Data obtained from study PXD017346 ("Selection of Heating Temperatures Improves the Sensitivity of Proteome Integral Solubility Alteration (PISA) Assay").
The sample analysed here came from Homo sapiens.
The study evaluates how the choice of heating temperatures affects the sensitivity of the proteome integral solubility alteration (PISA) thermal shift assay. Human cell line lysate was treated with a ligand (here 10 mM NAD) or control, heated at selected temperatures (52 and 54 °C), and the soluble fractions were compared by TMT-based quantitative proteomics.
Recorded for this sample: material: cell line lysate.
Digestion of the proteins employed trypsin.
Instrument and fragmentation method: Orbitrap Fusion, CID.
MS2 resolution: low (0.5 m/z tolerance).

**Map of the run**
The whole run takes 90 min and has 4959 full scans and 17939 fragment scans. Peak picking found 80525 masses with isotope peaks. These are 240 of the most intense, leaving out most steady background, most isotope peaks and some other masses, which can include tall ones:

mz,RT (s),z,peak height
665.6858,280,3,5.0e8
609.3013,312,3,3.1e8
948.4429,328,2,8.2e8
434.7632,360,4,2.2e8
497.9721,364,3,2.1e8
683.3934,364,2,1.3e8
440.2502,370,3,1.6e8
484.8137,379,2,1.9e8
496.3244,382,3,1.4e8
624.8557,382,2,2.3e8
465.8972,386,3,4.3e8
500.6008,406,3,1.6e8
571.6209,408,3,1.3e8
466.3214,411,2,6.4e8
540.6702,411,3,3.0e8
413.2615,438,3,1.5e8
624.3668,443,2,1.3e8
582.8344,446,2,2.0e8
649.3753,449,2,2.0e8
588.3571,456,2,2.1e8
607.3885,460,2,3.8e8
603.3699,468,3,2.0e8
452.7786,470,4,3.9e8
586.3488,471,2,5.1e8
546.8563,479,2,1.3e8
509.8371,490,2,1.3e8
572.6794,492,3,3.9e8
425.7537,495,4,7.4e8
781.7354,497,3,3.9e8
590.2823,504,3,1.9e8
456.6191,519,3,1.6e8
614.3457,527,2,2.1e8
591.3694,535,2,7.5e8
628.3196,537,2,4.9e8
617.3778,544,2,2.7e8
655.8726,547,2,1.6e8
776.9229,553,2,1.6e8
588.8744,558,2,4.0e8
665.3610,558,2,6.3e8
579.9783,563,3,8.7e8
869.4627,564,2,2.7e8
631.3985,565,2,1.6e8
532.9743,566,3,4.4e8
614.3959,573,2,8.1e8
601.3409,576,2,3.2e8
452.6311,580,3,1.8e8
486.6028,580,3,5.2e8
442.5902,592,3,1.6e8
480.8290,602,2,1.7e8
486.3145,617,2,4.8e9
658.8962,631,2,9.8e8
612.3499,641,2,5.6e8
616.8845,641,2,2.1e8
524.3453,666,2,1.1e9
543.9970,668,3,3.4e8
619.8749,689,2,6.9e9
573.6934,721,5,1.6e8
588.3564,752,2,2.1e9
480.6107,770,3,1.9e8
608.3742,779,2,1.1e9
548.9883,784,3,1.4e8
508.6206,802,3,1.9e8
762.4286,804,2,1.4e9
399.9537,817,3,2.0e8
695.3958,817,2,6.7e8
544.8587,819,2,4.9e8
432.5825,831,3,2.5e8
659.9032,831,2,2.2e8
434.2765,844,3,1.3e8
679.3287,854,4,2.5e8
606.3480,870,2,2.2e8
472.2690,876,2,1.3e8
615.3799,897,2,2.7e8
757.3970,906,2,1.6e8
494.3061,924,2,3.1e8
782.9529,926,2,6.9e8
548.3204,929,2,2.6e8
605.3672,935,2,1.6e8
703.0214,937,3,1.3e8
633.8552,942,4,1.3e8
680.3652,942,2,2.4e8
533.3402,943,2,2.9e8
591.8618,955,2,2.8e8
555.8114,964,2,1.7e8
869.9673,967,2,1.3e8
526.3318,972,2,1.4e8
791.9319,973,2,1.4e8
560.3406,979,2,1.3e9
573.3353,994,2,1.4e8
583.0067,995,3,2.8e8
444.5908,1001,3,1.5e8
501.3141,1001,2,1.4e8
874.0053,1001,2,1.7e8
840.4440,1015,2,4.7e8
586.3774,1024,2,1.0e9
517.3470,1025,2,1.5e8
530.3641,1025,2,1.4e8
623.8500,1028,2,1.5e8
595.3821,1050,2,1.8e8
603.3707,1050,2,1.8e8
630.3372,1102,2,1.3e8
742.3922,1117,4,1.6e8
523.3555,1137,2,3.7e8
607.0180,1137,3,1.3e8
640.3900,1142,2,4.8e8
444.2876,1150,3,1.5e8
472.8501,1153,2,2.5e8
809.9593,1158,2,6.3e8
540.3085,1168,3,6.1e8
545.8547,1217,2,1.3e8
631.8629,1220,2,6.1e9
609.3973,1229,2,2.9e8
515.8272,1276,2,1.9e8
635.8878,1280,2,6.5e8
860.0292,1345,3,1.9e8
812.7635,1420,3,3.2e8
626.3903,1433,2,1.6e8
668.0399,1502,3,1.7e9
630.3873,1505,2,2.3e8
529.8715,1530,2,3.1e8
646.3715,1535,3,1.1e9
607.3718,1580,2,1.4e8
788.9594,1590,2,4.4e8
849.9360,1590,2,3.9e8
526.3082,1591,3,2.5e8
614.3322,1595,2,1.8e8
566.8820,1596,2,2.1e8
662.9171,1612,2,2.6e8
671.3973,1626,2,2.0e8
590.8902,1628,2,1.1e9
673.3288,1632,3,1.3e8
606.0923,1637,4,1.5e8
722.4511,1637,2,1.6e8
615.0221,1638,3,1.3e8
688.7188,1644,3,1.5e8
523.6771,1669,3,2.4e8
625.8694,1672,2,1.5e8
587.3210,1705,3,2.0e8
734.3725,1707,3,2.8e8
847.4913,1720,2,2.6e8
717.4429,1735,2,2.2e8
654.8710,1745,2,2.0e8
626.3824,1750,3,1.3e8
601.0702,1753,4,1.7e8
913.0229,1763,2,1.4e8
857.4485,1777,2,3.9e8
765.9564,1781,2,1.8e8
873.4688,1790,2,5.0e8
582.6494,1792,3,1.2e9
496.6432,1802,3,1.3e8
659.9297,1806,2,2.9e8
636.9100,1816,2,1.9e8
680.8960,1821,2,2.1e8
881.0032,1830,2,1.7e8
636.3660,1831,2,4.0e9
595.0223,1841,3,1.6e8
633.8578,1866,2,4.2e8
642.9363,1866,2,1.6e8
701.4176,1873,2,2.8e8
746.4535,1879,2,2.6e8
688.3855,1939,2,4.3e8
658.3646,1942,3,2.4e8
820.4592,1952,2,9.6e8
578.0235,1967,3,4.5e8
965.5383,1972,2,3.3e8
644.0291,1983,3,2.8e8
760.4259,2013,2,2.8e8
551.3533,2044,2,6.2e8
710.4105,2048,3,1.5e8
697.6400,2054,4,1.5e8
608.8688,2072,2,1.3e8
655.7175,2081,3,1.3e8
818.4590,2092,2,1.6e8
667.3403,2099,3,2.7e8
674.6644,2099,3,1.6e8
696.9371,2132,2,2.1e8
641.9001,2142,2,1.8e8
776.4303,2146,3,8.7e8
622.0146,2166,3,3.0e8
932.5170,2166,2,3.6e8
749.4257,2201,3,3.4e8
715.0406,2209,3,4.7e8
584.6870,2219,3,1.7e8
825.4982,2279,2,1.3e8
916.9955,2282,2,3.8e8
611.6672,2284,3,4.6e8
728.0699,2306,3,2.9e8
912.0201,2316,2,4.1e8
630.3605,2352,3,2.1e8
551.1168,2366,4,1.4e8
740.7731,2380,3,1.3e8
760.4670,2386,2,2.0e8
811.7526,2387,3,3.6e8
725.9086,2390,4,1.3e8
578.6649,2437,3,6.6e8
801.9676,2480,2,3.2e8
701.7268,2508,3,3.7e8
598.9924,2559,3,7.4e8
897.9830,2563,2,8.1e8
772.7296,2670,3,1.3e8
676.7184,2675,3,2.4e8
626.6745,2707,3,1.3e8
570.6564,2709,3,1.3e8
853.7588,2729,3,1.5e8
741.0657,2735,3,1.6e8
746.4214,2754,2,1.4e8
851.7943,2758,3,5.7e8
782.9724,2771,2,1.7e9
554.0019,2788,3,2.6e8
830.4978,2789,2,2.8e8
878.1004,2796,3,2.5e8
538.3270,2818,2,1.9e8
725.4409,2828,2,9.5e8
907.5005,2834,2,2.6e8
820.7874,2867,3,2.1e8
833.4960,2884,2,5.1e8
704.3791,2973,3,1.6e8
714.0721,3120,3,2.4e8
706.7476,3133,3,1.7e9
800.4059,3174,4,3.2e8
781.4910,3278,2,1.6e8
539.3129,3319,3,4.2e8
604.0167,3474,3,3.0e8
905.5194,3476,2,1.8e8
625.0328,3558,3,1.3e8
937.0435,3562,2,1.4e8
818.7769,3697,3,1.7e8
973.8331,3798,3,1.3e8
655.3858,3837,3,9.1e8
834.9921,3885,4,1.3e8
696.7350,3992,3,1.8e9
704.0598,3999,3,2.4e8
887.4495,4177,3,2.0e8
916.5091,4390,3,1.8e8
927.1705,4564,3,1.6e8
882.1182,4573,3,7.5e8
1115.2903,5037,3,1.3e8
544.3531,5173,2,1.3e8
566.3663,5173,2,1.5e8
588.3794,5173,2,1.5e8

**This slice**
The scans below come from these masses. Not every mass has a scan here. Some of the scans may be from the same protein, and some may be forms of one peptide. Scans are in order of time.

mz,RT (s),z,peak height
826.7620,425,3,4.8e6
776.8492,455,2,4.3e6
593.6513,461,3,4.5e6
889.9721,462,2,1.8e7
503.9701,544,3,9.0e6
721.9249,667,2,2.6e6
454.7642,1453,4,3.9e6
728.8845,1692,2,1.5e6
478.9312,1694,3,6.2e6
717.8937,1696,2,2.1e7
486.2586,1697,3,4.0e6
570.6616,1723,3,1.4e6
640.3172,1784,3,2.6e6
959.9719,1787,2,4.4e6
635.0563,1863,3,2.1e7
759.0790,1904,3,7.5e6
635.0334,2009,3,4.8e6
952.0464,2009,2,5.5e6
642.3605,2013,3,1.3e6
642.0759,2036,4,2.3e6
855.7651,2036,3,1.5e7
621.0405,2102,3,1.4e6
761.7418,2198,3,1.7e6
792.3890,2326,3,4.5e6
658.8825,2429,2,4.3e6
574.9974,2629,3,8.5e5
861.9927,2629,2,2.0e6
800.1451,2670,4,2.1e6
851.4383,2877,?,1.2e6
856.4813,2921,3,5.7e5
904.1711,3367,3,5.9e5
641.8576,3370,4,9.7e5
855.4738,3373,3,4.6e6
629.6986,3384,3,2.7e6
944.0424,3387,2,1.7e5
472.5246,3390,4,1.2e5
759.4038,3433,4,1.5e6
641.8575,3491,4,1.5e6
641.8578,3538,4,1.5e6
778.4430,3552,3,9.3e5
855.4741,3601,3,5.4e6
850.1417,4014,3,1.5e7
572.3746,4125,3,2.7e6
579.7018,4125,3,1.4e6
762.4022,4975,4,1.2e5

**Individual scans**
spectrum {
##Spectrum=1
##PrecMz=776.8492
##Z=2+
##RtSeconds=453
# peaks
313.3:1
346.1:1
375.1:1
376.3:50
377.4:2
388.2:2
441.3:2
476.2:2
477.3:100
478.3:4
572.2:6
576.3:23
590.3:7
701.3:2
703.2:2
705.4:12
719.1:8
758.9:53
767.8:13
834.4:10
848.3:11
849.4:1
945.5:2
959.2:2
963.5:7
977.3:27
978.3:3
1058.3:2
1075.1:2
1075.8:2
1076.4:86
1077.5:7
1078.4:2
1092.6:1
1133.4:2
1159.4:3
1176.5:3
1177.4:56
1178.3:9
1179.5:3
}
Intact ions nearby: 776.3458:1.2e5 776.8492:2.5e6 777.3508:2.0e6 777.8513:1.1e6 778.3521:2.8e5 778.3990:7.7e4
Best candidate: unassigned

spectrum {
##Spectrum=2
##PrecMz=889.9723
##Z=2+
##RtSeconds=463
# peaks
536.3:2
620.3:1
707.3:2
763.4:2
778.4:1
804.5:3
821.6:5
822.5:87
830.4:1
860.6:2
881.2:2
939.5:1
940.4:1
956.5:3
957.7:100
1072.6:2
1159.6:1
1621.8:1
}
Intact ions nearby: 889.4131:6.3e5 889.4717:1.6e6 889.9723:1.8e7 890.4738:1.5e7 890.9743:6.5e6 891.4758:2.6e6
Best candidate: (tmt)-STTTSDPPNIC(cam)K(tmt)
ID confidence: 99%
Other possibilities: nothing close
From: Protein PRRC2C (PRRC2C, Q9Y520)
Interpreted peaks: 536.3 = y2, 620.3 = b4, 763.4 = y4, 804.5 = b6-H2O, 822.5 = b6, 860.6 = y5, 881.2 = prec-H2O++, 957.7 = y6

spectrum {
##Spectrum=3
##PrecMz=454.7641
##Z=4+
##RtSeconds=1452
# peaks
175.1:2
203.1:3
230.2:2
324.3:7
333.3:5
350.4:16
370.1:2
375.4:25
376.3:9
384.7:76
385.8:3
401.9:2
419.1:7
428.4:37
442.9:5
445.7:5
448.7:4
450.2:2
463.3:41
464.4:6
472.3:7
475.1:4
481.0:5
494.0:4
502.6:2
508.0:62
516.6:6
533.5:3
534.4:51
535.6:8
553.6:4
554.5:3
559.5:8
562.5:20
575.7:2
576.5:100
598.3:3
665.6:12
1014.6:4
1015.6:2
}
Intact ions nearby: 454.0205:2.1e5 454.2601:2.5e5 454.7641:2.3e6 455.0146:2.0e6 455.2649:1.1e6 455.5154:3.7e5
Best candidate: (tmt)-RVVDLMAHMASK(tmt)
ID confidence: 99%
Other possibilities: nothing close
From: Glyceraldehyde-3-phosphate dehydrogenase (GAPDH, P04406)
Interpreted peaks: 333.3 = y4++, 350.4 = b4++, 384.7 = b8+++, 401.9 = y5++, 428.4 = b9+++ or y6-H2O++, 463.3 = y2, 464.4 = y2 iso1, 472.3 = b6++, 508.0 = b7++, 534.4 = y3, 535.6 = y3 iso1, 559.5 = y8++, 576.5 = b8++, 665.6 = y4, 1014.6 = b7, 1015.6 = b7 iso1

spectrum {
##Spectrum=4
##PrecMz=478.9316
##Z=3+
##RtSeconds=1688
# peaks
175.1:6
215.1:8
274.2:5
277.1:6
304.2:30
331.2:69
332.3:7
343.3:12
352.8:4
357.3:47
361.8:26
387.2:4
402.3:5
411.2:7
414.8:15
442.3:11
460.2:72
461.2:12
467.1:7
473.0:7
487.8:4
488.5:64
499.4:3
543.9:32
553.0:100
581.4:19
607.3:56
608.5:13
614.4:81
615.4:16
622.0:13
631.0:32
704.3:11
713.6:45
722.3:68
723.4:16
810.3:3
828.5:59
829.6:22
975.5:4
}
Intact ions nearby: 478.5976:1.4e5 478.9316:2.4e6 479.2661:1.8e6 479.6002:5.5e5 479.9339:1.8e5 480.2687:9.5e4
Best candidate: (tmt)-LVGDVDFEGVR
ID confidence: 99%
Other possibilities: nothing close
From: Bifunctional methylenetetrahydrofolate dehydrogenase/cyclohydrolase, mitochondrial (MTHFD2, P13995)
Interpreted peaks: 175.1 = y1, 274.2 = y2, 304.2 = y5++, 331.2 = y3, 343.3 = b1, 352.8 = y6-H2O++, 357.3 = b5++, 361.8 = y6++, 402.3 = y7-H2O++, 411.2 = y7++, 414.8 = b6++, 442.3 = b2, 460.2 = y4, 461.2 = y4 iso1, 473.0 = prec-H2O+++, 488.5 = b7++, 499.4 = b3, 543.9 = b8-H2O++, 553.0 = b8++, 581.4 = b9++, 607.3 = y5, 608.5 = y5 iso1, 614.4 = b4, 615.4 = b4 iso1, 622.0 = b10-H2O++, 631.0 = b10++, 704.3 = y6-H2O, 722.3 = y6, 723.4 = y6 iso1, 828.5 = b6, 829.6 = b6 iso1, 975.5 = b7

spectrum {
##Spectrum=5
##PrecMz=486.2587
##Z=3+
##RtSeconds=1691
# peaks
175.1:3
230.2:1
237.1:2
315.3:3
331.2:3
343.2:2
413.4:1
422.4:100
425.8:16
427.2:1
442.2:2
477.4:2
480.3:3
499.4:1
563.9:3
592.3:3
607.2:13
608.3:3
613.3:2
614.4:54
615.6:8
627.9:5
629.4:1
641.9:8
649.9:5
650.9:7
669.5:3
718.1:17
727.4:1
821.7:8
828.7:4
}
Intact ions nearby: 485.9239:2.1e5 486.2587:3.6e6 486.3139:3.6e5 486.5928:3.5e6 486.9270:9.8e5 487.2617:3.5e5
Compared with scan 4, the neutral mass is about 21.98 Da heavier. Shared peaks include scan 4's b1, b3, b4, y1, y3 and y5. Moved by the same mass, divided by the ion's charge: scan 4's b6++ to 425.8, b8++ to 563.9, b9++ to 592.3, b10++ to 641.9, y7++ to 422.4.
Best candidate: (tmt)-LVGDVDFEGVR and a sodium ion in place of a proton (+21.982 Da), position not fixed by the fragments
ID confidence: 90%
Other possibilities: nothing close
From: Bifunctional methylenetetrahydrofolate dehydrogenase/cyclohydrolase, mitochondrial (MTHFD2, P13995)
Interpreted peaks: 175.1 = y1, 315.3 = a1, 331.2 = y3, 343.2 = b1, 422.4 = y7++, 425.8 = b6++, 499.4 = b3, 563.9 = b8++, 592.3 = b9++, 607.2 = y5, 608.3 = y5 iso1, 614.4 = b4, 615.6 = b4 iso1, 641.9 = b10++

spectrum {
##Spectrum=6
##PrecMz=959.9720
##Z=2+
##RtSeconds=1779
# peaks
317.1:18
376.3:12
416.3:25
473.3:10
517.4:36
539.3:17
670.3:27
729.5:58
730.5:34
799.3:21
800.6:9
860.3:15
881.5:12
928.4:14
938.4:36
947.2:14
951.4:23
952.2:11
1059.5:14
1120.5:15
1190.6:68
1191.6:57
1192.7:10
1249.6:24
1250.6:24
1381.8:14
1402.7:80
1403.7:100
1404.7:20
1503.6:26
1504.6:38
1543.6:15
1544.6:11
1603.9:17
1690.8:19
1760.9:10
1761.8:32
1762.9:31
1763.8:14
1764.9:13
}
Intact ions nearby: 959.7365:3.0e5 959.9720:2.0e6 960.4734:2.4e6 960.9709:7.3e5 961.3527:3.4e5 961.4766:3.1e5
Best candidate: (tmt)-SVTPDMMEEMYK(tmt)
ID confidence: 99%
Other possibilities: nothing close
From: Large ribosomal subunit protein uL18 (RPL5, P46777)
Interpreted peaks: 317.1 = b1, 376.3 = y1, 416.3 = b2, 517.4 = b3, 539.3 = y2, 670.3 = y3, 729.5 = b5, 730.5 = b5 iso1, 799.3 = y4, 860.3 = b6, 928.4 = y5, 1059.5 = y6, 1120.5 = b8, 1190.6 = y7, 1191.6 = y7 iso1, 1249.6 = b9, 1250.6 = b9 iso1, 1402.7 = y9, 1503.6 = y10, 1543.6 = b11, 1544.6 = b11 iso1

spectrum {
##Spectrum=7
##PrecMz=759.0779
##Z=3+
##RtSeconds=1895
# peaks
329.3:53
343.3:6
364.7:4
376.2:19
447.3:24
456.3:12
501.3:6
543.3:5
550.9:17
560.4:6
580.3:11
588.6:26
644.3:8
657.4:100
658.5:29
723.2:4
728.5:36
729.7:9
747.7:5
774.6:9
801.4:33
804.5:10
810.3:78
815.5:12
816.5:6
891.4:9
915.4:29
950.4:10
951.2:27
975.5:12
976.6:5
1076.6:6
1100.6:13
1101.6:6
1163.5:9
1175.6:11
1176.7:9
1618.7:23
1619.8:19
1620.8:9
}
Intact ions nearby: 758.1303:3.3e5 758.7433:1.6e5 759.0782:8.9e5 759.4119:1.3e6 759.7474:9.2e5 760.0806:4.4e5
Best candidate: (tmt)-IISNASC(cam)TTN(-nh3)C(cam)LAPLAK(tmt)
ID confidence: 45%
Other possibilities: (tmt)-IISN(-nh3)ASC(cam)TTNC(cam)LAPLAK(tmt) - 25%
The peaks do not settle the modification site.
From: Glyceraldehyde-3-phosphate dehydrogenase (GAPDH, P04406), if the peptide is right
Interpreted peaks for the leading candidate: 329.3 = y4++ or b4++, 343.3 = b1, 376.2 = y1, 447.3 = y2, 456.3 = b2, 501.3 = y7++, 560.4 = y3, 580.3 = b9-H2O++, 657.4 = b4 or y4, 728.5 = y5, 729.7 = y5 iso1, 774.6 = y12++ or b12++, 810.3 = y13++ or b13++, 815.5 = b6, 816.5 = b6 iso1, 915.4 = b15++, 950.4 = b16++, 975.5 = b7, 976.6 = b7 iso1, 1076.6 = b8, 1618.7 = y13 or b13

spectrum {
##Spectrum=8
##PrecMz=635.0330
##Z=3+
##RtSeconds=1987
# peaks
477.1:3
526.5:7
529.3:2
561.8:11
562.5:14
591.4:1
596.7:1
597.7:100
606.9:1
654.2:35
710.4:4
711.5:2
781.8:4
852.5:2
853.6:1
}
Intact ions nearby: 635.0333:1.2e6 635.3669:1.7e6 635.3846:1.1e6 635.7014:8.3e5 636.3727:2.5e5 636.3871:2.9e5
Best candidate: (tmt)-GLEPSPAAVAALPPEVR
ID confidence: 90%
Other possibilities: nothing close
From: Disco-interacting protein 2 homolog B (DIP2B, Q9P265)
Interpreted peaks: 477.1 = b8++, 526.5 = b9++, 529.3 = b3, 561.8 = b10++, 597.7 = b11++, 654.2 = b12++, 710.4 = y6, 852.5 = y8, 853.6 = y8 iso1

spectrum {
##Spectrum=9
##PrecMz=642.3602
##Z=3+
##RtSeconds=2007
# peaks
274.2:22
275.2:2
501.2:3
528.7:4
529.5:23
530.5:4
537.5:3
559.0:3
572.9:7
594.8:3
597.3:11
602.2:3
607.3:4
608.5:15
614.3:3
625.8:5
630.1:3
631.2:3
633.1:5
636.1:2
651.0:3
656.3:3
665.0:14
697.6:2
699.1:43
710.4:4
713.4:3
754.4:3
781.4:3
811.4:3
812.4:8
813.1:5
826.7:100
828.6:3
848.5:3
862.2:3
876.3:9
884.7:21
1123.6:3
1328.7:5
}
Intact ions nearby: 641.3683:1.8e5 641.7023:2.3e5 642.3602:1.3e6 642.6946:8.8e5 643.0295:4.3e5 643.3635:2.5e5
Best candidate: no reliable match

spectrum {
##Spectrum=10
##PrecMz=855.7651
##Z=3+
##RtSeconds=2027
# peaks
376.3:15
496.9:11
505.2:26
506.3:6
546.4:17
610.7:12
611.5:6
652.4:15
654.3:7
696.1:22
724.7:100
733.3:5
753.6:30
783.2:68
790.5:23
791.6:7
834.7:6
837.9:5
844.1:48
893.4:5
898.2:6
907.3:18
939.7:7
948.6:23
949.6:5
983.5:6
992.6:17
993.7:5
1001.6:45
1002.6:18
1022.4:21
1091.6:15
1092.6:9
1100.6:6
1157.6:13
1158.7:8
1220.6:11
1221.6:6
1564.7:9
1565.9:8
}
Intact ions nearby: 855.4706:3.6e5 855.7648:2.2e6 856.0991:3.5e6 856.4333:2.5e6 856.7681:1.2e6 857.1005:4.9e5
Best candidate: (tmt)-GDAGAEYVVESTGVFTTM(ox)EK(tmt)
ID confidence: 99%
Other possibilities: nothing close
From: Glyceraldehyde-3-phosphate dehydrogenase (GAPDH, P04406)
Interpreted peaks: 376.3 = y1, 496.9 = b8++, 505.2 = y2, 506.3 = y2 iso1, 546.4 = b9++, 610.7 = b10++, 652.4 = y3, 654.3 = b11++, 696.1 = b12-H2O++, 724.7 = b13-H2O++, 733.3 = b13++, 753.6 = y4, 783.2 = b14++, 893.4 = b7, 898.2 = b16-H2O++, 907.3 = b16++, 948.6 = b17-H2O++, 992.6 = b8, 993.7 = b8 iso1, 1001.6 = y6, 1002.6 = y6 iso1, 1091.6 = b9, 1092.6 = b9 iso1, 1100.6 = y7, 1157.6 = y8, 1158.7 = y8 iso1, 1220.6 = b10, 1221.6 = b10 iso1, 1564.7 = b14, 1565.9 = b14 iso1

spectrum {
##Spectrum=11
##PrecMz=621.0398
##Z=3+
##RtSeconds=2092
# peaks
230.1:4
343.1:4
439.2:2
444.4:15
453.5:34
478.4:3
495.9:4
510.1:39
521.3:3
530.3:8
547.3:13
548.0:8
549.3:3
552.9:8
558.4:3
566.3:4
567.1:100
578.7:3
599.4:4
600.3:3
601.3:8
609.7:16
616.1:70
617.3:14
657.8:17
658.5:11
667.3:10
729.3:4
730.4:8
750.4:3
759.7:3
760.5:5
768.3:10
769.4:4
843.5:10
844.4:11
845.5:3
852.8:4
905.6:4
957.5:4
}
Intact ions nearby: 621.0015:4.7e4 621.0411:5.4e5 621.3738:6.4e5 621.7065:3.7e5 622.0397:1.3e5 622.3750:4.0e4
Best candidate: (tmt)-LPNLTHLNLS(-h2o)GNK(tmt)
ID confidence: 90%
Other possibilities: nothing close
From: Acidic leucine-rich nuclear phosphoprotein 32 family member B (ANP32B, Q92688)
Interpreted peaks: 343.1 = b1, 444.4 = b6-H2O++, 453.5 = b6++, 510.1 = b7++, 530.3 = y3-NH3, 547.3 = y3, 567.1 = b8++, 616.1 = y4, 657.8 = b10++, 667.3 = b4, 729.3 = y5, 750.4 = b5-H2O, 768.3 = b5, 769.4 = b5 iso1, 843.5 = y6, 905.6 = b6

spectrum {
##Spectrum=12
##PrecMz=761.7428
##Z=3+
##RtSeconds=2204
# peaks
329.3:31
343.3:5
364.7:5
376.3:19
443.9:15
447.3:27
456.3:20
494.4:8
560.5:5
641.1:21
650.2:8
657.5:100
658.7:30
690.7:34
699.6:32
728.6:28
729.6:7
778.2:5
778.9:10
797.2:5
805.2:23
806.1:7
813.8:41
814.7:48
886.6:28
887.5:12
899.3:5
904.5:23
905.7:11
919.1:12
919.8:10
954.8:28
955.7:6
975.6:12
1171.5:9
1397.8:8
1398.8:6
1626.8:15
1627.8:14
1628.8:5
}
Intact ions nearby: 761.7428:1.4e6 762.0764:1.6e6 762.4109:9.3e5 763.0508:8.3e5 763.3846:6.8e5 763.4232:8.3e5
Best candidate: (tmt)-IISNASC(cam)TTNC(triox)LAPLAK(tmt)
ID confidence: 35%
Other possibilities: nothing close
From: Glyceraldehyde-3-phosphate dehydrogenase (GAPDH, P04406), if the peptide is right
Interpreted peaks: 329.3 = y4++ or b4++, 343.3 = b1, 376.3 = y1, 447.3 = y2, 456.3 = b2, 560.5 = y3, 657.5 = y4 or b4, 728.6 = y5 or b5, 805.2 = b13-H2O++ or y13-H2O++, 813.8 = y13++ or b13++, 919.1 = b15++, 954.8 = b16++, 975.6 = b7 or y7-NH3, 1626.8 = y13 or b13

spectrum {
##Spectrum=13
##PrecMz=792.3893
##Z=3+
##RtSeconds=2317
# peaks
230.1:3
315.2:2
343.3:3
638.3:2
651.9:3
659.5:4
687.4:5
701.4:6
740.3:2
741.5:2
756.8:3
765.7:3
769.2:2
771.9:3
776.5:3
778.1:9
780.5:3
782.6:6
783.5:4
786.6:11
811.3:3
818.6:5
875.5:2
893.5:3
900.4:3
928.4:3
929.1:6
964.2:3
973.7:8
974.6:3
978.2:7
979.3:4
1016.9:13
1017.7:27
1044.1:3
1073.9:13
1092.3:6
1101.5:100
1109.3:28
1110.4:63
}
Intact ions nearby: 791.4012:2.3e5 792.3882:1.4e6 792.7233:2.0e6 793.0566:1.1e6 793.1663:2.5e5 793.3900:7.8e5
Best candidate: none found

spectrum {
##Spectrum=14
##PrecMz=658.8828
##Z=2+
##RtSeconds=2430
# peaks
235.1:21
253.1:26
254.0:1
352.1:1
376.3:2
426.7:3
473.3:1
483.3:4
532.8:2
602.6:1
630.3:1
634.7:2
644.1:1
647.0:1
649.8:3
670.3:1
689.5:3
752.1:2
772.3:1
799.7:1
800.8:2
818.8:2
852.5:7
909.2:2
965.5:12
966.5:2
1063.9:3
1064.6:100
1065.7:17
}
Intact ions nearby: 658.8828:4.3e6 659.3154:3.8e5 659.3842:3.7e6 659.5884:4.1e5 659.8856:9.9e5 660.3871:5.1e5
Best candidate: (tmt)-IFAQYLVPH
ID confidence: 99%
Other possibilities: nothing close
From: Sister chromatid cohesion protein PDS5 homolog A (PDS5A, Q29RF7)
Interpreted peaks: 235.1 = y2-H2O, 253.1 = y2, 649.8 = prec-H2O++, 689.5 = b4, 852.5 = b5, 965.5 = b6, 966.5 = b6 iso1, 1064.6 = b7, 1065.7 = b7 iso1

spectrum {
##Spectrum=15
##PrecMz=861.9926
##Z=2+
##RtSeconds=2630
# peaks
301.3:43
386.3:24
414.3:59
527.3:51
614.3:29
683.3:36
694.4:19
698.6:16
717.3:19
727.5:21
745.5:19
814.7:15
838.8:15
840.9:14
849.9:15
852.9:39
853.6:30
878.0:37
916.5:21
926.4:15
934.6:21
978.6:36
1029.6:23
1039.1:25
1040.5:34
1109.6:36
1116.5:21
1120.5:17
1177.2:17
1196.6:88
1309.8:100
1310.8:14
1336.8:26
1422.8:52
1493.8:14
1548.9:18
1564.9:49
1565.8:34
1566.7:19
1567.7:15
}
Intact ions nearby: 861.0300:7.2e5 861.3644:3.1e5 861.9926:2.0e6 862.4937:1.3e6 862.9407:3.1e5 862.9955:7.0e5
Best candidate: (tmt)-AILSMNGLSYGVIR
ID confidence: 99%
Other possibilities: nothing close
From: Disco-interacting protein 2 homolog B (DIP2B, Q9P265)
Interpreted peaks: 301.3 = b1, 386.3 = a2, 414.3 = b2, 527.3 = b3, 614.3 = b4, 694.4 = y6, 717.3 = a5, 727.5 = b5-H2O, 745.5 = b5, 852.9 = prec-H2O++, 916.5 = b7, 978.6 = y9, 1029.6 = b8, 1109.6 = y10, 1116.5 = b9, 1196.6 = y11, 1309.8 = y12, 1310.8 = y12 iso1, 1336.8 = b11, 1422.8 = y13, 1548.9 = b13

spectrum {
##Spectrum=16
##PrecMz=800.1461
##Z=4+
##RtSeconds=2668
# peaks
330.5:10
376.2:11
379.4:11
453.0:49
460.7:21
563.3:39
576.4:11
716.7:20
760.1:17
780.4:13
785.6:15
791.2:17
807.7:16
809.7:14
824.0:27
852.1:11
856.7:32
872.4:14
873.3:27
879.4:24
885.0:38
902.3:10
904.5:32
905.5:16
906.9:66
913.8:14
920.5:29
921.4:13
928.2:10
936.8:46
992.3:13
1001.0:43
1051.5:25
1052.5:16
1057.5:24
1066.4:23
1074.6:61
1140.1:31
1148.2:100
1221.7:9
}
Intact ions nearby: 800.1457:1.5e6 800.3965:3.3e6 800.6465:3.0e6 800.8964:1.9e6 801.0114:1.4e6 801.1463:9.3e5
Best candidate: (tmt)-AMMPPYMFQQYPR(me2)MTYPPLHGPMR
ID confidence: 35%
Other possibilities: nothing close
From: Protein PRRC2C (PRRC2C, Q9Y520), if the peptide is right
Interpreted peaks: 379.4 = b5++, 453.0 = y8++, 563.3 = b3, 716.7 = y17+++, 760.1 = y18+++, 791.2 = y13++, 872.4 = y14++, 879.4 = y21+++, 904.5 = y8, 905.5 = y8 iso1, 920.5 = b6, 921.4 = b6 iso1, 936.8 = y15++, 1001.0 = y16++, 1051.5 = b7, 1052.5 = b7 iso1, 1066.4 = b15++

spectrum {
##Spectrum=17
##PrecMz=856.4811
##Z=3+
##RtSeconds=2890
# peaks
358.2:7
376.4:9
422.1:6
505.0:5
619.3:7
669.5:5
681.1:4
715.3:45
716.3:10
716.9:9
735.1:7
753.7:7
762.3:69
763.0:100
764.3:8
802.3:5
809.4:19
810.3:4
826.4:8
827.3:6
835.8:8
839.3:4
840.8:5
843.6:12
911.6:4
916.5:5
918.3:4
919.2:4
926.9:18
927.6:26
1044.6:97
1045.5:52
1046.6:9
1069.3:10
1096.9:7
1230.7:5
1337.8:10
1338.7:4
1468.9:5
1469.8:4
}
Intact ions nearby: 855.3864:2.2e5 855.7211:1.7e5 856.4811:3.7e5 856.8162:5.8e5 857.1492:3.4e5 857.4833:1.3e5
Best candidate: (tmt)-LFEPSLQPPVMQQQPLEK(tmt)
ID confidence: 99%
Other possibilities: nothing close
From: Nonsense-mediated mRNA decay factor SMG7 (SMG7, Q92540)
Interpreted peaks: 376.4 = y1, 619.3 = b3, 669.5 = b10++, 715.3 = y4, 716.3 = y4 iso1, 735.1 = b11++, 762.3 = y11++, 826.4 = y12++, 843.6 = y5, 916.5 = b6, 926.9 = y14++ or b14++, 1044.6 = b7, 1045.5 = b7 iso1, 1096.9 = b17++, 1230.7 = y8, 1337.8 = b10, 1338.7 = b10 iso1, 1468.9 = b11, 1469.8 = b11 iso1

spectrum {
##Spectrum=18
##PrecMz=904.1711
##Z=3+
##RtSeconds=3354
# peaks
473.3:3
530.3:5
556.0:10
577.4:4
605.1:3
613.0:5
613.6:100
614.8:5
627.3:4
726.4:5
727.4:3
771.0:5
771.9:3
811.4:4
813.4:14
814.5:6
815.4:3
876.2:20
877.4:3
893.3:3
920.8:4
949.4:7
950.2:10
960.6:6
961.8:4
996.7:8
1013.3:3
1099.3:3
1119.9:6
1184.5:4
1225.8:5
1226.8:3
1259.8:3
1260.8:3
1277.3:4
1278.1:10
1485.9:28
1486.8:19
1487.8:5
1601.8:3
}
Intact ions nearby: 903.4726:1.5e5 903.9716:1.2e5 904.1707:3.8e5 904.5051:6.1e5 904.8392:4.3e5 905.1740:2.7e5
Best candidate: (tmt)-NGLLVIRDDPEGLEFPWGPK(tmt)
ID confidence: 99%
Other possibilities: nothing close
From: Nucleoredoxin (NXN, Q6DKJ4)
Interpreted peaks: 473.3 = y2, 530.3 = y3, 556.0 = b8++, 613.6 = b9++, 627.3 = b4, 811.4 = b13++, 813.4 = y5, 814.5 = y5 iso1, 876.2 = b14++, 949.4 = b15++, 960.6 = y6, 961.8 = y6 iso1, 1099.3 = y17++, 1225.8 = b9, 1226.8 = b9 iso1, 1259.8 = y9, 1260.8 = y9 iso1, 1485.9 = y11, 1486.8 = y11 iso1

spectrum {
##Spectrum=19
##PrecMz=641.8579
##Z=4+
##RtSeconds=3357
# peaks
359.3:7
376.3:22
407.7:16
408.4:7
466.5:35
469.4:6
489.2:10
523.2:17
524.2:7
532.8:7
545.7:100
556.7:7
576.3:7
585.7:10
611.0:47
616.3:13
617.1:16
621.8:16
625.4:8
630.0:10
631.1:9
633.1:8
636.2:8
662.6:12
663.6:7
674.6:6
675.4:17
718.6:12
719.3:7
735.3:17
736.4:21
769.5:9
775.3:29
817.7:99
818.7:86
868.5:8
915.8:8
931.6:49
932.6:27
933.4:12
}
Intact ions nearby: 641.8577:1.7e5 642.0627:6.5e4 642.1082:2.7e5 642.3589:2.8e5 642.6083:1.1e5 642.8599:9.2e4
Best candidate: (tmt)-AGYITPVPGGVGPMTVAMLM(ox)K(tmt)
ID confidence: 85%
Other possibilities: nothing close
From: Bifunctional methylenetetrahydrofolate dehydrogenase/cyclohydrolase, mitochondrial (MTHFD2, P13995)
Interpreted peaks: 376.3 = y1, 469.4 = y6++, 523.2 = y2, 524.2 = y2 iso1, 616.3 = b4-H2O, 621.8 = b11++, 636.2 = y3, 662.6 = y10++, 735.3 = b5, 817.7 = y14++, 915.8 = y16++, 931.6 = b7, 932.6 = b7 iso1

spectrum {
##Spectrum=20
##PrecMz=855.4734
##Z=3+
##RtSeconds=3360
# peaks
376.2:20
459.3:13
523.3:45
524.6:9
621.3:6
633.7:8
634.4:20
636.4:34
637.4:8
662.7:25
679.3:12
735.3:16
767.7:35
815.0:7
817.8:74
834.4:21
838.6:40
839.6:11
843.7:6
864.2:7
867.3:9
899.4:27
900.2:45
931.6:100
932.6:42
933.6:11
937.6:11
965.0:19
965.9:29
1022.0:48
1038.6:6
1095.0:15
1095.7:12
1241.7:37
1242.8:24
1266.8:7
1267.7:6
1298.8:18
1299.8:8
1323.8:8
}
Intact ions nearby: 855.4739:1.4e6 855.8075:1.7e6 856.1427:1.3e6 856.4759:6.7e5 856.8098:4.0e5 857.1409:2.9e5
The same neutral mass as scan 19, in a different charge state and at about the same time. The peaks in common include that scan's b5, b7, y1, y2, y3, y10++ and y14++.
Best candidate: (tmt)-AGYITPVPGGVGPMTVAMLM(ox)K(tmt)
ID confidence: 99%
Other possibilities: nothing close
From: Bifunctional methylenetetrahydrofolate dehydrogenase/cyclohydrolase, mitochondrial (MTHFD2, P13995)
Interpreted peaks: 376.2 = y1, 523.3 = y2, 621.3 = b11++, 634.4 = b4, 636.4 = y3, 637.4 = y3 iso1, 662.7 = y10++, 735.3 = b5, 817.8 = y14++, 838.6 = y5, 839.6 = y5 iso1, 864.2 = b16++, 867.3 = y15++, 899.4 = b17++, 931.6 = b7, 932.6 = b7 iso1, 937.6 = y6, 965.0 = b18++, 965.9 = y17++, 1022.0 = b19++, 1038.6 = y7, 1095.0 = b20++ or y19-H2O++, 1241.7 = b11, 1242.8 = b11 iso1, 1266.8 = y9, 1267.7 = y9 iso1, 1298.8 = b12, 1299.8 = b12 iso1, 1323.8 = y10

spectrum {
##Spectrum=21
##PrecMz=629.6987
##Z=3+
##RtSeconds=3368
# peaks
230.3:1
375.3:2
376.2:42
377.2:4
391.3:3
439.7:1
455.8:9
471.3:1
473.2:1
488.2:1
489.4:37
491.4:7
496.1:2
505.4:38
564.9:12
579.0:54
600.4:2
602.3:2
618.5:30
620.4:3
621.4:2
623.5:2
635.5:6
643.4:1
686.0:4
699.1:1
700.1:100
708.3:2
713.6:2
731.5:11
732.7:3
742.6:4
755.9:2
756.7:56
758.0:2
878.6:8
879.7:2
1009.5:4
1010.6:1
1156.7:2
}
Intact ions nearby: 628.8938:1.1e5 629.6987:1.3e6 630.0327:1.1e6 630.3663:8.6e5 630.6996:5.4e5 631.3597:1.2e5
Best candidate: (tmt)-WHLDEVFLELK(tmt)
ID confidence: 99%
Other possibilities: nothing close
From: Cytochrome c oxidase assembly factor 1 homolog (COA1, Q9GZY4)
Interpreted peaks: 376.2 = y1, 377.2 = y1 iso1, 391.3 = b4++, 455.8 = b5++, 489.4 = y2, 491.4 = y10+++, 505.4 = b6++, 579.0 = b7++, 618.5 = y3, 635.5 = b8++, 700.1 = b9++, 731.5 = y4, 756.7 = b10++, 878.6 = y5, 879.7 = y5 iso1, 1009.5 = b6, 1010.6 = b6 iso1, 1156.7 = b7

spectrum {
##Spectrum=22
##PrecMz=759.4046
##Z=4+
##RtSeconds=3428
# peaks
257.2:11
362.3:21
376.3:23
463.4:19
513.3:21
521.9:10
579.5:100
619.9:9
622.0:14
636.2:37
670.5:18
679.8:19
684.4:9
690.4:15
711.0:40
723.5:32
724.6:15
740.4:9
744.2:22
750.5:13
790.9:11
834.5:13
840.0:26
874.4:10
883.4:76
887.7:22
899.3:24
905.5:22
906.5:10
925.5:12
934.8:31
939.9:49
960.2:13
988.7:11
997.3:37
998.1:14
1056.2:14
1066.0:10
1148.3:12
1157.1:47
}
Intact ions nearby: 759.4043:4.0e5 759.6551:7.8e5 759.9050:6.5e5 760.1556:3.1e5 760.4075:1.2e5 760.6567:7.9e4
Best candidate: (tmt)-FSLLSQHDISFYEALESDPLHK(tmt)
ID confidence: 99%
Other possibilities: nothing close
From: 2',5'-phosphodiesterase 12 (PDE12, Q6L8Q7)
Interpreted peaks: 257.2 = y2++, 362.3 = y4++, 376.3 = y1, 463.4 = y6++, 513.3 = y2, 521.9 = b7++, 579.5 = b8++, 619.9 = y9++, 636.2 = b9++, 684.4 = y10++, 690.4 = b4, 711.0 = y16+++, 723.5 = y4, 724.6 = y4 iso1, 834.5 = b12++, 883.4 = y13++, 899.3 = b13++, 905.5 = b6, 906.5 = b6 iso1, 925.5 = y6, 934.8 = b14++, 939.9 = y14++, 997.3 = y15++

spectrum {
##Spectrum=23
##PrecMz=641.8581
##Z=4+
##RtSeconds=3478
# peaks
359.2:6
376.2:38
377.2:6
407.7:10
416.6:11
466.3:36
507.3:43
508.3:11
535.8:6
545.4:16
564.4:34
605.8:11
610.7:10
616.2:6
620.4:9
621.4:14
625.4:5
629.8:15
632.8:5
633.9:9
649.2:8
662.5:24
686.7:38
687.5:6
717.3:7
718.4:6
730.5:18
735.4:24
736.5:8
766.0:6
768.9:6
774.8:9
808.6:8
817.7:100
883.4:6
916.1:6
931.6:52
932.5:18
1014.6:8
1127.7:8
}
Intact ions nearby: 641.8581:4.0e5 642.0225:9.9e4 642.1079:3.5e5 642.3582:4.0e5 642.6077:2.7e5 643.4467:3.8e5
Best candidate: (tmt)-AGYITPVPGGVGPM(ox)TVAMLMK(tmt)
ID confidence: 45%
Other possibilities: (tmt)-AGYITPVPGGVGPMTVAM(ox)LMK(tmt) - 45%
The peaks do not settle the modification site.
From: Bifunctional methylenetetrahydrofolate dehydrogenase/cyclohydrolase, mitochondrial (MTHFD2, P13995)
Interpreted peaks for the leading candidate: 359.2 = y1-NH3, 376.2 = y1, 377.2 = y1 iso1, 466.3 = b7++, 507.3 = y2, 508.3 = y2 iso1, 616.2 = b4-H2O, 620.4 = y3, 621.4 = b11++, 633.9 = y9++, 662.5 = y10++, 717.3 = b5-H2O, 735.4 = b5, 736.5 = b5 iso1, 768.9 = y13++, 808.6 = y14-H2O++, 817.7 = y14++, 931.6 = b7, 932.5 = b7 iso1

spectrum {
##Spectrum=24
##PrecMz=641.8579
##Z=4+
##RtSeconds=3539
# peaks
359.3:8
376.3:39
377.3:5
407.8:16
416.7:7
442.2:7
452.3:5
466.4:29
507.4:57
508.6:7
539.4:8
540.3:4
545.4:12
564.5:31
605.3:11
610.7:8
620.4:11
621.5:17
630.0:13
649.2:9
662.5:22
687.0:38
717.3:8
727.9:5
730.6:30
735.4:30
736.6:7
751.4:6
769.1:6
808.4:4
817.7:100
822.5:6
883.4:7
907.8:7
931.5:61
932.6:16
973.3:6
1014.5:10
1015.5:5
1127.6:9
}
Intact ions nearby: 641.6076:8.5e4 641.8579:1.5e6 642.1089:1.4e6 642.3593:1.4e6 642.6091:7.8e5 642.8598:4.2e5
Same precursor as scan 19, but 3 min later. A modification may sit on another residue here, which would move the fragments between the two sites. The peaks in common include that scan's b5, b7, b11++, y1, y10++ and y14++.
Best candidate: (tmt)-AGYITPVPGGVGPM(ox)TVAMLMK(tmt)
ID confidence: 90%
Other possibilities: nothing close
From: Bifunctional methylenetetrahydrofolate dehydrogenase/cyclohydrolase, mitochondrial (MTHFD2, P13995)
Interpreted peaks: 359.3 = y1-NH3, 376.3 = y1, 377.3 = y1 iso1, 466.4 = b7++, 507.4 = y2, 620.4 = y3, 621.5 = b11++, 662.5 = y10++, 717.3 = b5-H2O, 735.4 = b5, 751.4 = y4, 769.1 = y13++, 808.4 = y14-H2O++, 817.7 = y14++, 822.5 = y5, 931.5 = b7, 932.6 = b7 iso1

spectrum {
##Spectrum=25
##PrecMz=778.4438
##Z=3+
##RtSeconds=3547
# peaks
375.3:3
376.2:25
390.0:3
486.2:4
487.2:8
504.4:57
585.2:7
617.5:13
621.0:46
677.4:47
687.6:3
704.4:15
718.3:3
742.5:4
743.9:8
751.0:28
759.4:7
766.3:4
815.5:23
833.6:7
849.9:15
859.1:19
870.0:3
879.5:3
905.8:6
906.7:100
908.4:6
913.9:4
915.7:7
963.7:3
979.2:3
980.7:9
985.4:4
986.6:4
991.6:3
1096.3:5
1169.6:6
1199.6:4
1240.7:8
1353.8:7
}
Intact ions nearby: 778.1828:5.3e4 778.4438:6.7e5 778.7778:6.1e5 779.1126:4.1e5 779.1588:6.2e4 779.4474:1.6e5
Best candidate: (tmt)-QISSNPELAAIFESIQK(tmt)
ID confidence: 99%
Other possibilities: nothing close
From: Cullin-associated NEDD8-dissociated protein 1 (CAND1, Q86VP6)
Interpreted peaks: 376.2 = y1, 504.4 = y2, 617.5 = y3, 621.0 = b10++, 677.4 = b11++, 704.4 = y4, 751.0 = b12++, 759.4 = b5, 815.5 = b13++ or y5-H2O, 833.6 = y5, 849.9 = b14-H2O++, 859.1 = b14++, 879.5 = y14-H2O++, 906.7 = b15-H2O++, 915.7 = b15++, 980.7 = y6, 985.4 = b7, 1169.6 = b9, 1240.7 = b10, 1353.8 = b11

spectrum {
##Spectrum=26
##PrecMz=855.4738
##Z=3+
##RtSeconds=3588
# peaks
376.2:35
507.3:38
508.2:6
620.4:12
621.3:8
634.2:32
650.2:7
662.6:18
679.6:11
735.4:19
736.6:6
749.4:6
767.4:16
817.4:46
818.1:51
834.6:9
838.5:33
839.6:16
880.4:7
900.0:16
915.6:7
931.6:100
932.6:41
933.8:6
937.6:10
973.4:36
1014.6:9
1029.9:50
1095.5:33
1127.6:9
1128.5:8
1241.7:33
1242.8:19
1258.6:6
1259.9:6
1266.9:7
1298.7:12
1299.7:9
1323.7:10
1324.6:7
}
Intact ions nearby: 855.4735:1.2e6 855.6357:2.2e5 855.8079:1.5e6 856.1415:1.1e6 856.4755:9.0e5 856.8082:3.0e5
Same precursor as scan 20, but 4 min later. A modification may sit on another residue here, which would move the fragments between the two sites. The peaks in common include that scan's b12, y1, y5, y6, y9, y10, y10++ and y14++.
Best candidate: (tmt)-AGYITPVPGGVGPMTVAM(ox)LMK(tmt)
ID confidence: 99%
Other possibilities: nothing close
From: Bifunctional methylenetetrahydrofolate dehydrogenase/cyclohydrolase, mitochondrial (MTHFD2, P13995)
Interpreted peaks: 376.2 = y1, 507.3 = y2, 508.2 = y2 iso1, 620.4 = y3, 650.2 = b12++, 662.6 = y10++, 735.4 = b5, 736.6 = b5 iso1, 749.4 = y4-H2O, 767.4 = y4, 817.4 = y14++, 838.5 = y5, 839.6 = y5 iso1, 900.0 = b17++, 915.6 = y16++, 931.6 = b7, 932.6 = b7 iso1, 937.6 = y6, 973.4 = b18++, 1029.9 = b19++, 1095.5 = b20++, 1241.7 = b11, 1242.8 = b11 iso1, 1266.9 = y9, 1298.7 = b12, 1299.7 = b12 iso1, 1323.7 = y10, 1324.6 = y10 iso1

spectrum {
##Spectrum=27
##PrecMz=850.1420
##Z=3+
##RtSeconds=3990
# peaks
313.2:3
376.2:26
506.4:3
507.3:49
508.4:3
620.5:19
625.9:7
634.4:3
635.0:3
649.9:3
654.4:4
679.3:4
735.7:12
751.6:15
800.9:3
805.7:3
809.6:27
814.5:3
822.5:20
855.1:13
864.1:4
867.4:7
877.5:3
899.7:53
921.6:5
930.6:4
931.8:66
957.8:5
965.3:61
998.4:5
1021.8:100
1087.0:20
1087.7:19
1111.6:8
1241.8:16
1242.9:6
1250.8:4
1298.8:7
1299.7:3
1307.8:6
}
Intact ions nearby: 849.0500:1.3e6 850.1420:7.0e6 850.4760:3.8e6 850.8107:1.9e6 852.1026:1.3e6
Against scan 20, the neutral mass is about 15.99 Da lighter. The peaks in common include scan 20's b7, b11, b12, b16++, b17++, b18++, b19++ and y1. Shifted by that mass: scan 20's y2 to 507.3, y3 to 620.5, y5 to 822.5, y6 to 921.6, y9 to 1250.8.
Best candidate: (tmt)-AGYITPVPGGVGPMTVAMLMK(tmt)
ID confidence: 99%
Other possibilities: nothing close
From: Bifunctional methylenetetrahydrofolate dehydrogenase/cyclohydrolase, mitochondrial (MTHFD2, P13995)
Interpreted peaks: 376.2 = y1, 507.3 = y2, 508.4 = y2 iso1, 620.5 = y3, 625.9 = y9++, 634.4 = b4, 649.9 = b12++, 654.4 = y10++, 735.7 = b5, 751.6 = y4, 809.6 = y14++, 822.5 = y5, 855.1 = b16-H2O++, 864.1 = b16++, 899.7 = b17++, 921.6 = y6, 931.8 = b7, 965.3 = b18++, 1021.8 = b19++, 1087.0 = b20++ or y19-H2O++, 1241.8 = b11, 1242.9 = b11 iso1, 1250.8 = y9, 1298.8 = b12, 1299.7 = b12 iso1, 1307.8 = y10

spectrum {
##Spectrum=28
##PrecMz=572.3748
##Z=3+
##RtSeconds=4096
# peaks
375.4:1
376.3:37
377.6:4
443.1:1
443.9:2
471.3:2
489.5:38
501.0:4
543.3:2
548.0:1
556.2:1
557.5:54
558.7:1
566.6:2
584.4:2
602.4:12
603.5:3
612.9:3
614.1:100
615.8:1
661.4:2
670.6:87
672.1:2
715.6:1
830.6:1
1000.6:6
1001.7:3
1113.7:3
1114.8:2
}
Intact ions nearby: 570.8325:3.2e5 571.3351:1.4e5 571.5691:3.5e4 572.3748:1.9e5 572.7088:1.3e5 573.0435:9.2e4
Best candidate: (tmt)-LGTLSALDILIK(tmt)
ID confidence: 99%
Other possibilities: nothing close
From: Cullin-associated NEDD8-dissociated protein 1 (CAND1, Q86VP6)
Interpreted peaks: 376.3 = y1, 489.5 = y2, 501.0 = b8++, 557.5 = b9++, 602.4 = y3, 603.5 = y3 iso1, 614.1 = b10++, 670.6 = b11++, 1000.6 = b8, 1001.7 = b8 iso1, 1113.7 = b9, 1114.8 = b9 iso1

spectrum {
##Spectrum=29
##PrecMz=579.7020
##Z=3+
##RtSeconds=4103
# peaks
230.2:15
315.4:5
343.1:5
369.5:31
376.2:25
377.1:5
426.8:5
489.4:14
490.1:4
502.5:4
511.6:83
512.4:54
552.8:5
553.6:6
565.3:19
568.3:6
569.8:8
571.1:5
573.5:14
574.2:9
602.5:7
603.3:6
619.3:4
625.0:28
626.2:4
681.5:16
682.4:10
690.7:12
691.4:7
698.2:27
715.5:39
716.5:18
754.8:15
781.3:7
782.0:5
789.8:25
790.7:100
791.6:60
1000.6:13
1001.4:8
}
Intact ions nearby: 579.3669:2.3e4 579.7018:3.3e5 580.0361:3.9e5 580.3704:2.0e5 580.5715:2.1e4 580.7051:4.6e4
Compared with scan 28, this peptide measures about 21.98 Da heavier. Shared peaks include scan 28's y1, y2 and y3. Shifted by that mass, divided by the ion's charge: that scan's b8++ to 511.6, b9++ to 568.3, b10++ to 625.0, b11++ to 681.5.
Best candidate: (tmt)-LGTLSALDILIK(tmt) with a sodium ion in place of a proton (+21.982 Da); the site is not settled
ID confidence: 90%
Other possibilities: nothing close
From: Cullin-associated NEDD8-dissociated protein 1 (CAND1, Q86VP6)
Interpreted peaks: 315.4 = a1, 343.1 = b1, 376.2 = y1, 377.1 = y1 iso1, 426.8 = y5++, 489.4 = y2, 511.6 = b8++, 568.3 = b9++, 602.5 = y3, 625.0 = b10++, 681.5 = b11++, 698.2 = y11++, 715.5 = y4, 716.5 = y4 iso1

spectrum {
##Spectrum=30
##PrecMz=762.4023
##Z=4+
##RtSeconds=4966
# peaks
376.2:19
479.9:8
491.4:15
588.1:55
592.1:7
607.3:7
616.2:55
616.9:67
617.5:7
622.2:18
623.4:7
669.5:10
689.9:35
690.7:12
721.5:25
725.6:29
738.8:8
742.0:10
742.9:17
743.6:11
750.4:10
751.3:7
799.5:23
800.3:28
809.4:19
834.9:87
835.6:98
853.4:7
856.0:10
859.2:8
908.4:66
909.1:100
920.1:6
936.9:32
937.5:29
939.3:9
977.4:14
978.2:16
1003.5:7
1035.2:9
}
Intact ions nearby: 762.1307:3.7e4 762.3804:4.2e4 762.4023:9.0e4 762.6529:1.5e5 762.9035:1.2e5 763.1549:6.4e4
Best candidate: (tmt)-DVDSAQLSEYFLAFGPVASVVMDK(tmt)
ID confidence: 90%
Other possibilities: nothing close
From: Speckle targeted PIP5K1A-regulated poly(A) polymerase (TUT1, Q9H6E5)
Interpreted peaks: 376.2 = y1, 479.9 = b7++, 491.4 = y2, 588.1 = y9++ or b9++, 616.2 = y10++, 622.2 = y3, 623.4 = y3 iso1, 689.9 = y11++, 721.5 = y4, 725.6 = y12++, 799.5 = b12++, 834.9 = b13++, 908.4 = b14++, 936.9 = y15++ or b15++, 1035.2 = b17++

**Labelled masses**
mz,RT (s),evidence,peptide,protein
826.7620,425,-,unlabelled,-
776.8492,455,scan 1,unlabelled,-
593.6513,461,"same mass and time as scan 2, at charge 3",(tmt)-STTTSDPPNIC(cam)K(tmt),PRRC2C
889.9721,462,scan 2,(tmt)-STTTSDPPNIC(cam)K(tmt),PRRC2C
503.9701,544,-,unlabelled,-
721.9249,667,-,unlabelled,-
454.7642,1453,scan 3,(tmt)-RVVDLMAHMASK(tmt),GAPDH
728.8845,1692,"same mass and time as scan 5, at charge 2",(tmt)-LVGDVDFEGVR + a sodium ion in place of a proton (+21.982 Da) (site open),MTHFD2
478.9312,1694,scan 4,(tmt)-LVGDVDFEGVR,MTHFD2
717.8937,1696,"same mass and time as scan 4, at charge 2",(tmt)-LVGDVDFEGVR,MTHFD2
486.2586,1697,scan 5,"(tmt)-LVGDVDFEGVR and a sodium ion in place of a proton (+21.982 Da), position not fixed by the fragments",MTHFD2
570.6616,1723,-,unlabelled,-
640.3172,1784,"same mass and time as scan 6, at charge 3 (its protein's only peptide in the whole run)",(tmt)-SVTPDMMEEMYK(tmt),RPL5 (rests on one peptide)
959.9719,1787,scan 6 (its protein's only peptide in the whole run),(tmt)-SVTPDMMEEMYK(tmt),RPL5 (rests on one peptide)
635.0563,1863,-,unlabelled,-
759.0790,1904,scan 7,(tmt)-IISNASC(cam)TTN(-nh3)C(cam)LAPLAK(tmt) (only a guess),"GAPDH, if the peptide is right"
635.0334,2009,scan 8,(tmt)-GLEPSPAAVAALPPEVR,DIP2B
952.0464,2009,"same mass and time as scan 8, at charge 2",(tmt)-GLEPSPAAVAALPPEVR,DIP2B
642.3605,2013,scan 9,unlabelled,-
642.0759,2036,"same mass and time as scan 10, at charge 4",(tmt)-GDAGAEYVVESTGVFTTM(ox)EK(tmt),GAPDH
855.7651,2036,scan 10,(tmt)-GDAGAEYVVESTGVFTTM(ox)EK(tmt),GAPDH
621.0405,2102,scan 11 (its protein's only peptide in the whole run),(tmt)-LPNLTHLNLS(-h2o)GNK(tmt),ANP32B (rests on one peptide)
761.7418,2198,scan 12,(tmt)-IISNASC(cam)TTNC(triox)LAPLAK(tmt) (only a guess),"GAPDH, if the peptide is right"
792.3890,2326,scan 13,unlabelled,-
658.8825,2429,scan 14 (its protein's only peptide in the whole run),(tmt)-IFAQYLVPH,PDS5A (rests on one peptide)
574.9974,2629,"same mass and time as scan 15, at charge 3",(tmt)-AILSMNGLSYGVIR,DIP2B
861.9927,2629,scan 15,(tmt)-AILSMNGLSYGVIR,DIP2B
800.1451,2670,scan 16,(tmt)-AMMPPYMFQQYPR(me2)MTYPPLHGPMR (only a guess),"PRRC2C, if the peptide is right"
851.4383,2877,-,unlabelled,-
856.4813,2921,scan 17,(tmt)-LFEPSLQPPVMQQQPLEK(tmt),SMG7
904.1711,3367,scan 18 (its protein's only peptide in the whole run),(tmt)-NGLLVIRDDPEGLEFPWGPK(tmt),NXN (rests on one peptide)
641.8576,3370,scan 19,(tmt)-AGYITPVPGGVGPMTVAMLM(ox)K(tmt),MTHFD2
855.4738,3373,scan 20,(tmt)-AGYITPVPGGVGPMTVAMLM(ox)K(tmt),MTHFD2
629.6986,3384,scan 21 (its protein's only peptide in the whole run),(tmt)-WHLDEVFLELK(tmt),COA1 (rests on one peptide)
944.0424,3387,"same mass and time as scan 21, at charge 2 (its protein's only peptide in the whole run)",(tmt)-WHLDEVFLELK(tmt),COA1 (rests on one peptide)
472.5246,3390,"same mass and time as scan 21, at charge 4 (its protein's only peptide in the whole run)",(tmt)-WHLDEVFLELK(tmt),COA1 (rests on one peptide)
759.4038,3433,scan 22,(tmt)-FSLLSQHDISFYEALESDPLHK(tmt),PDE12
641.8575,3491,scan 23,(tmt)-AGYITPVPGGVGPM(ox)TVAMLMK(tmt) (site uncertain),MTHFD2
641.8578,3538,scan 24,(tmt)-AGYITPVPGGVGPM(ox)TVAMLMK(tmt),MTHFD2
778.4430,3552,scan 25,(tmt)-QISSNPELAAIFESIQK(tmt),CAND1
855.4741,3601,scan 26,(tmt)-AGYITPVPGGVGPMTVAM(ox)LMK(tmt),MTHFD2
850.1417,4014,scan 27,(tmt)-AGYITPVPGGVGPMTVAMLMK(tmt),MTHFD2
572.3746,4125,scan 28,(tmt)-LGTLSALDILIK(tmt),CAND1
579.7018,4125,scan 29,"(tmt)-LGTLSALDILIK(tmt) plus a sodium ion in place of a proton (+21.982 Da), site not determined",CAND1
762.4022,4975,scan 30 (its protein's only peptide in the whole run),(tmt)-DVDSAQLSEYFLAFGPVASVVMDK(tmt),TUT1 (rests on one peptide)

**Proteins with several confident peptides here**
- Scans 3 and 10: 2 peptides of Glyceraldehyde-3-phosphate dehydrogenase (GAPDH, P04406). These scans cover residues 88-107 and 323-334 of its 335 residues. Scans 7 and 12 may belong here too.
- Scans 4, 5, 19, 20, 23, 24, 26 and 27: 2 peptides of Bifunctional methylenetetrahydrofolate dehydrogenase/cyclohydrolase, mitochondrial (MTHFD2, P13995). These scans cover residues 289-299 and 302-322 of its 350 residues.
- Scans 8 and 15: 2 peptides of Disco-interacting protein 2 homolog B (DIP2B, Q9P265). These scans cover residues 5-21 and 695-708 of its 1576 residues.
- Scans 25, 28 and 29: 2 peptides of Cullin-associated NEDD8-dissociated protein 1 (CAND1, Q86VP6). These scans cover residues 668-679 and 1201-1217 of its 1230 residues.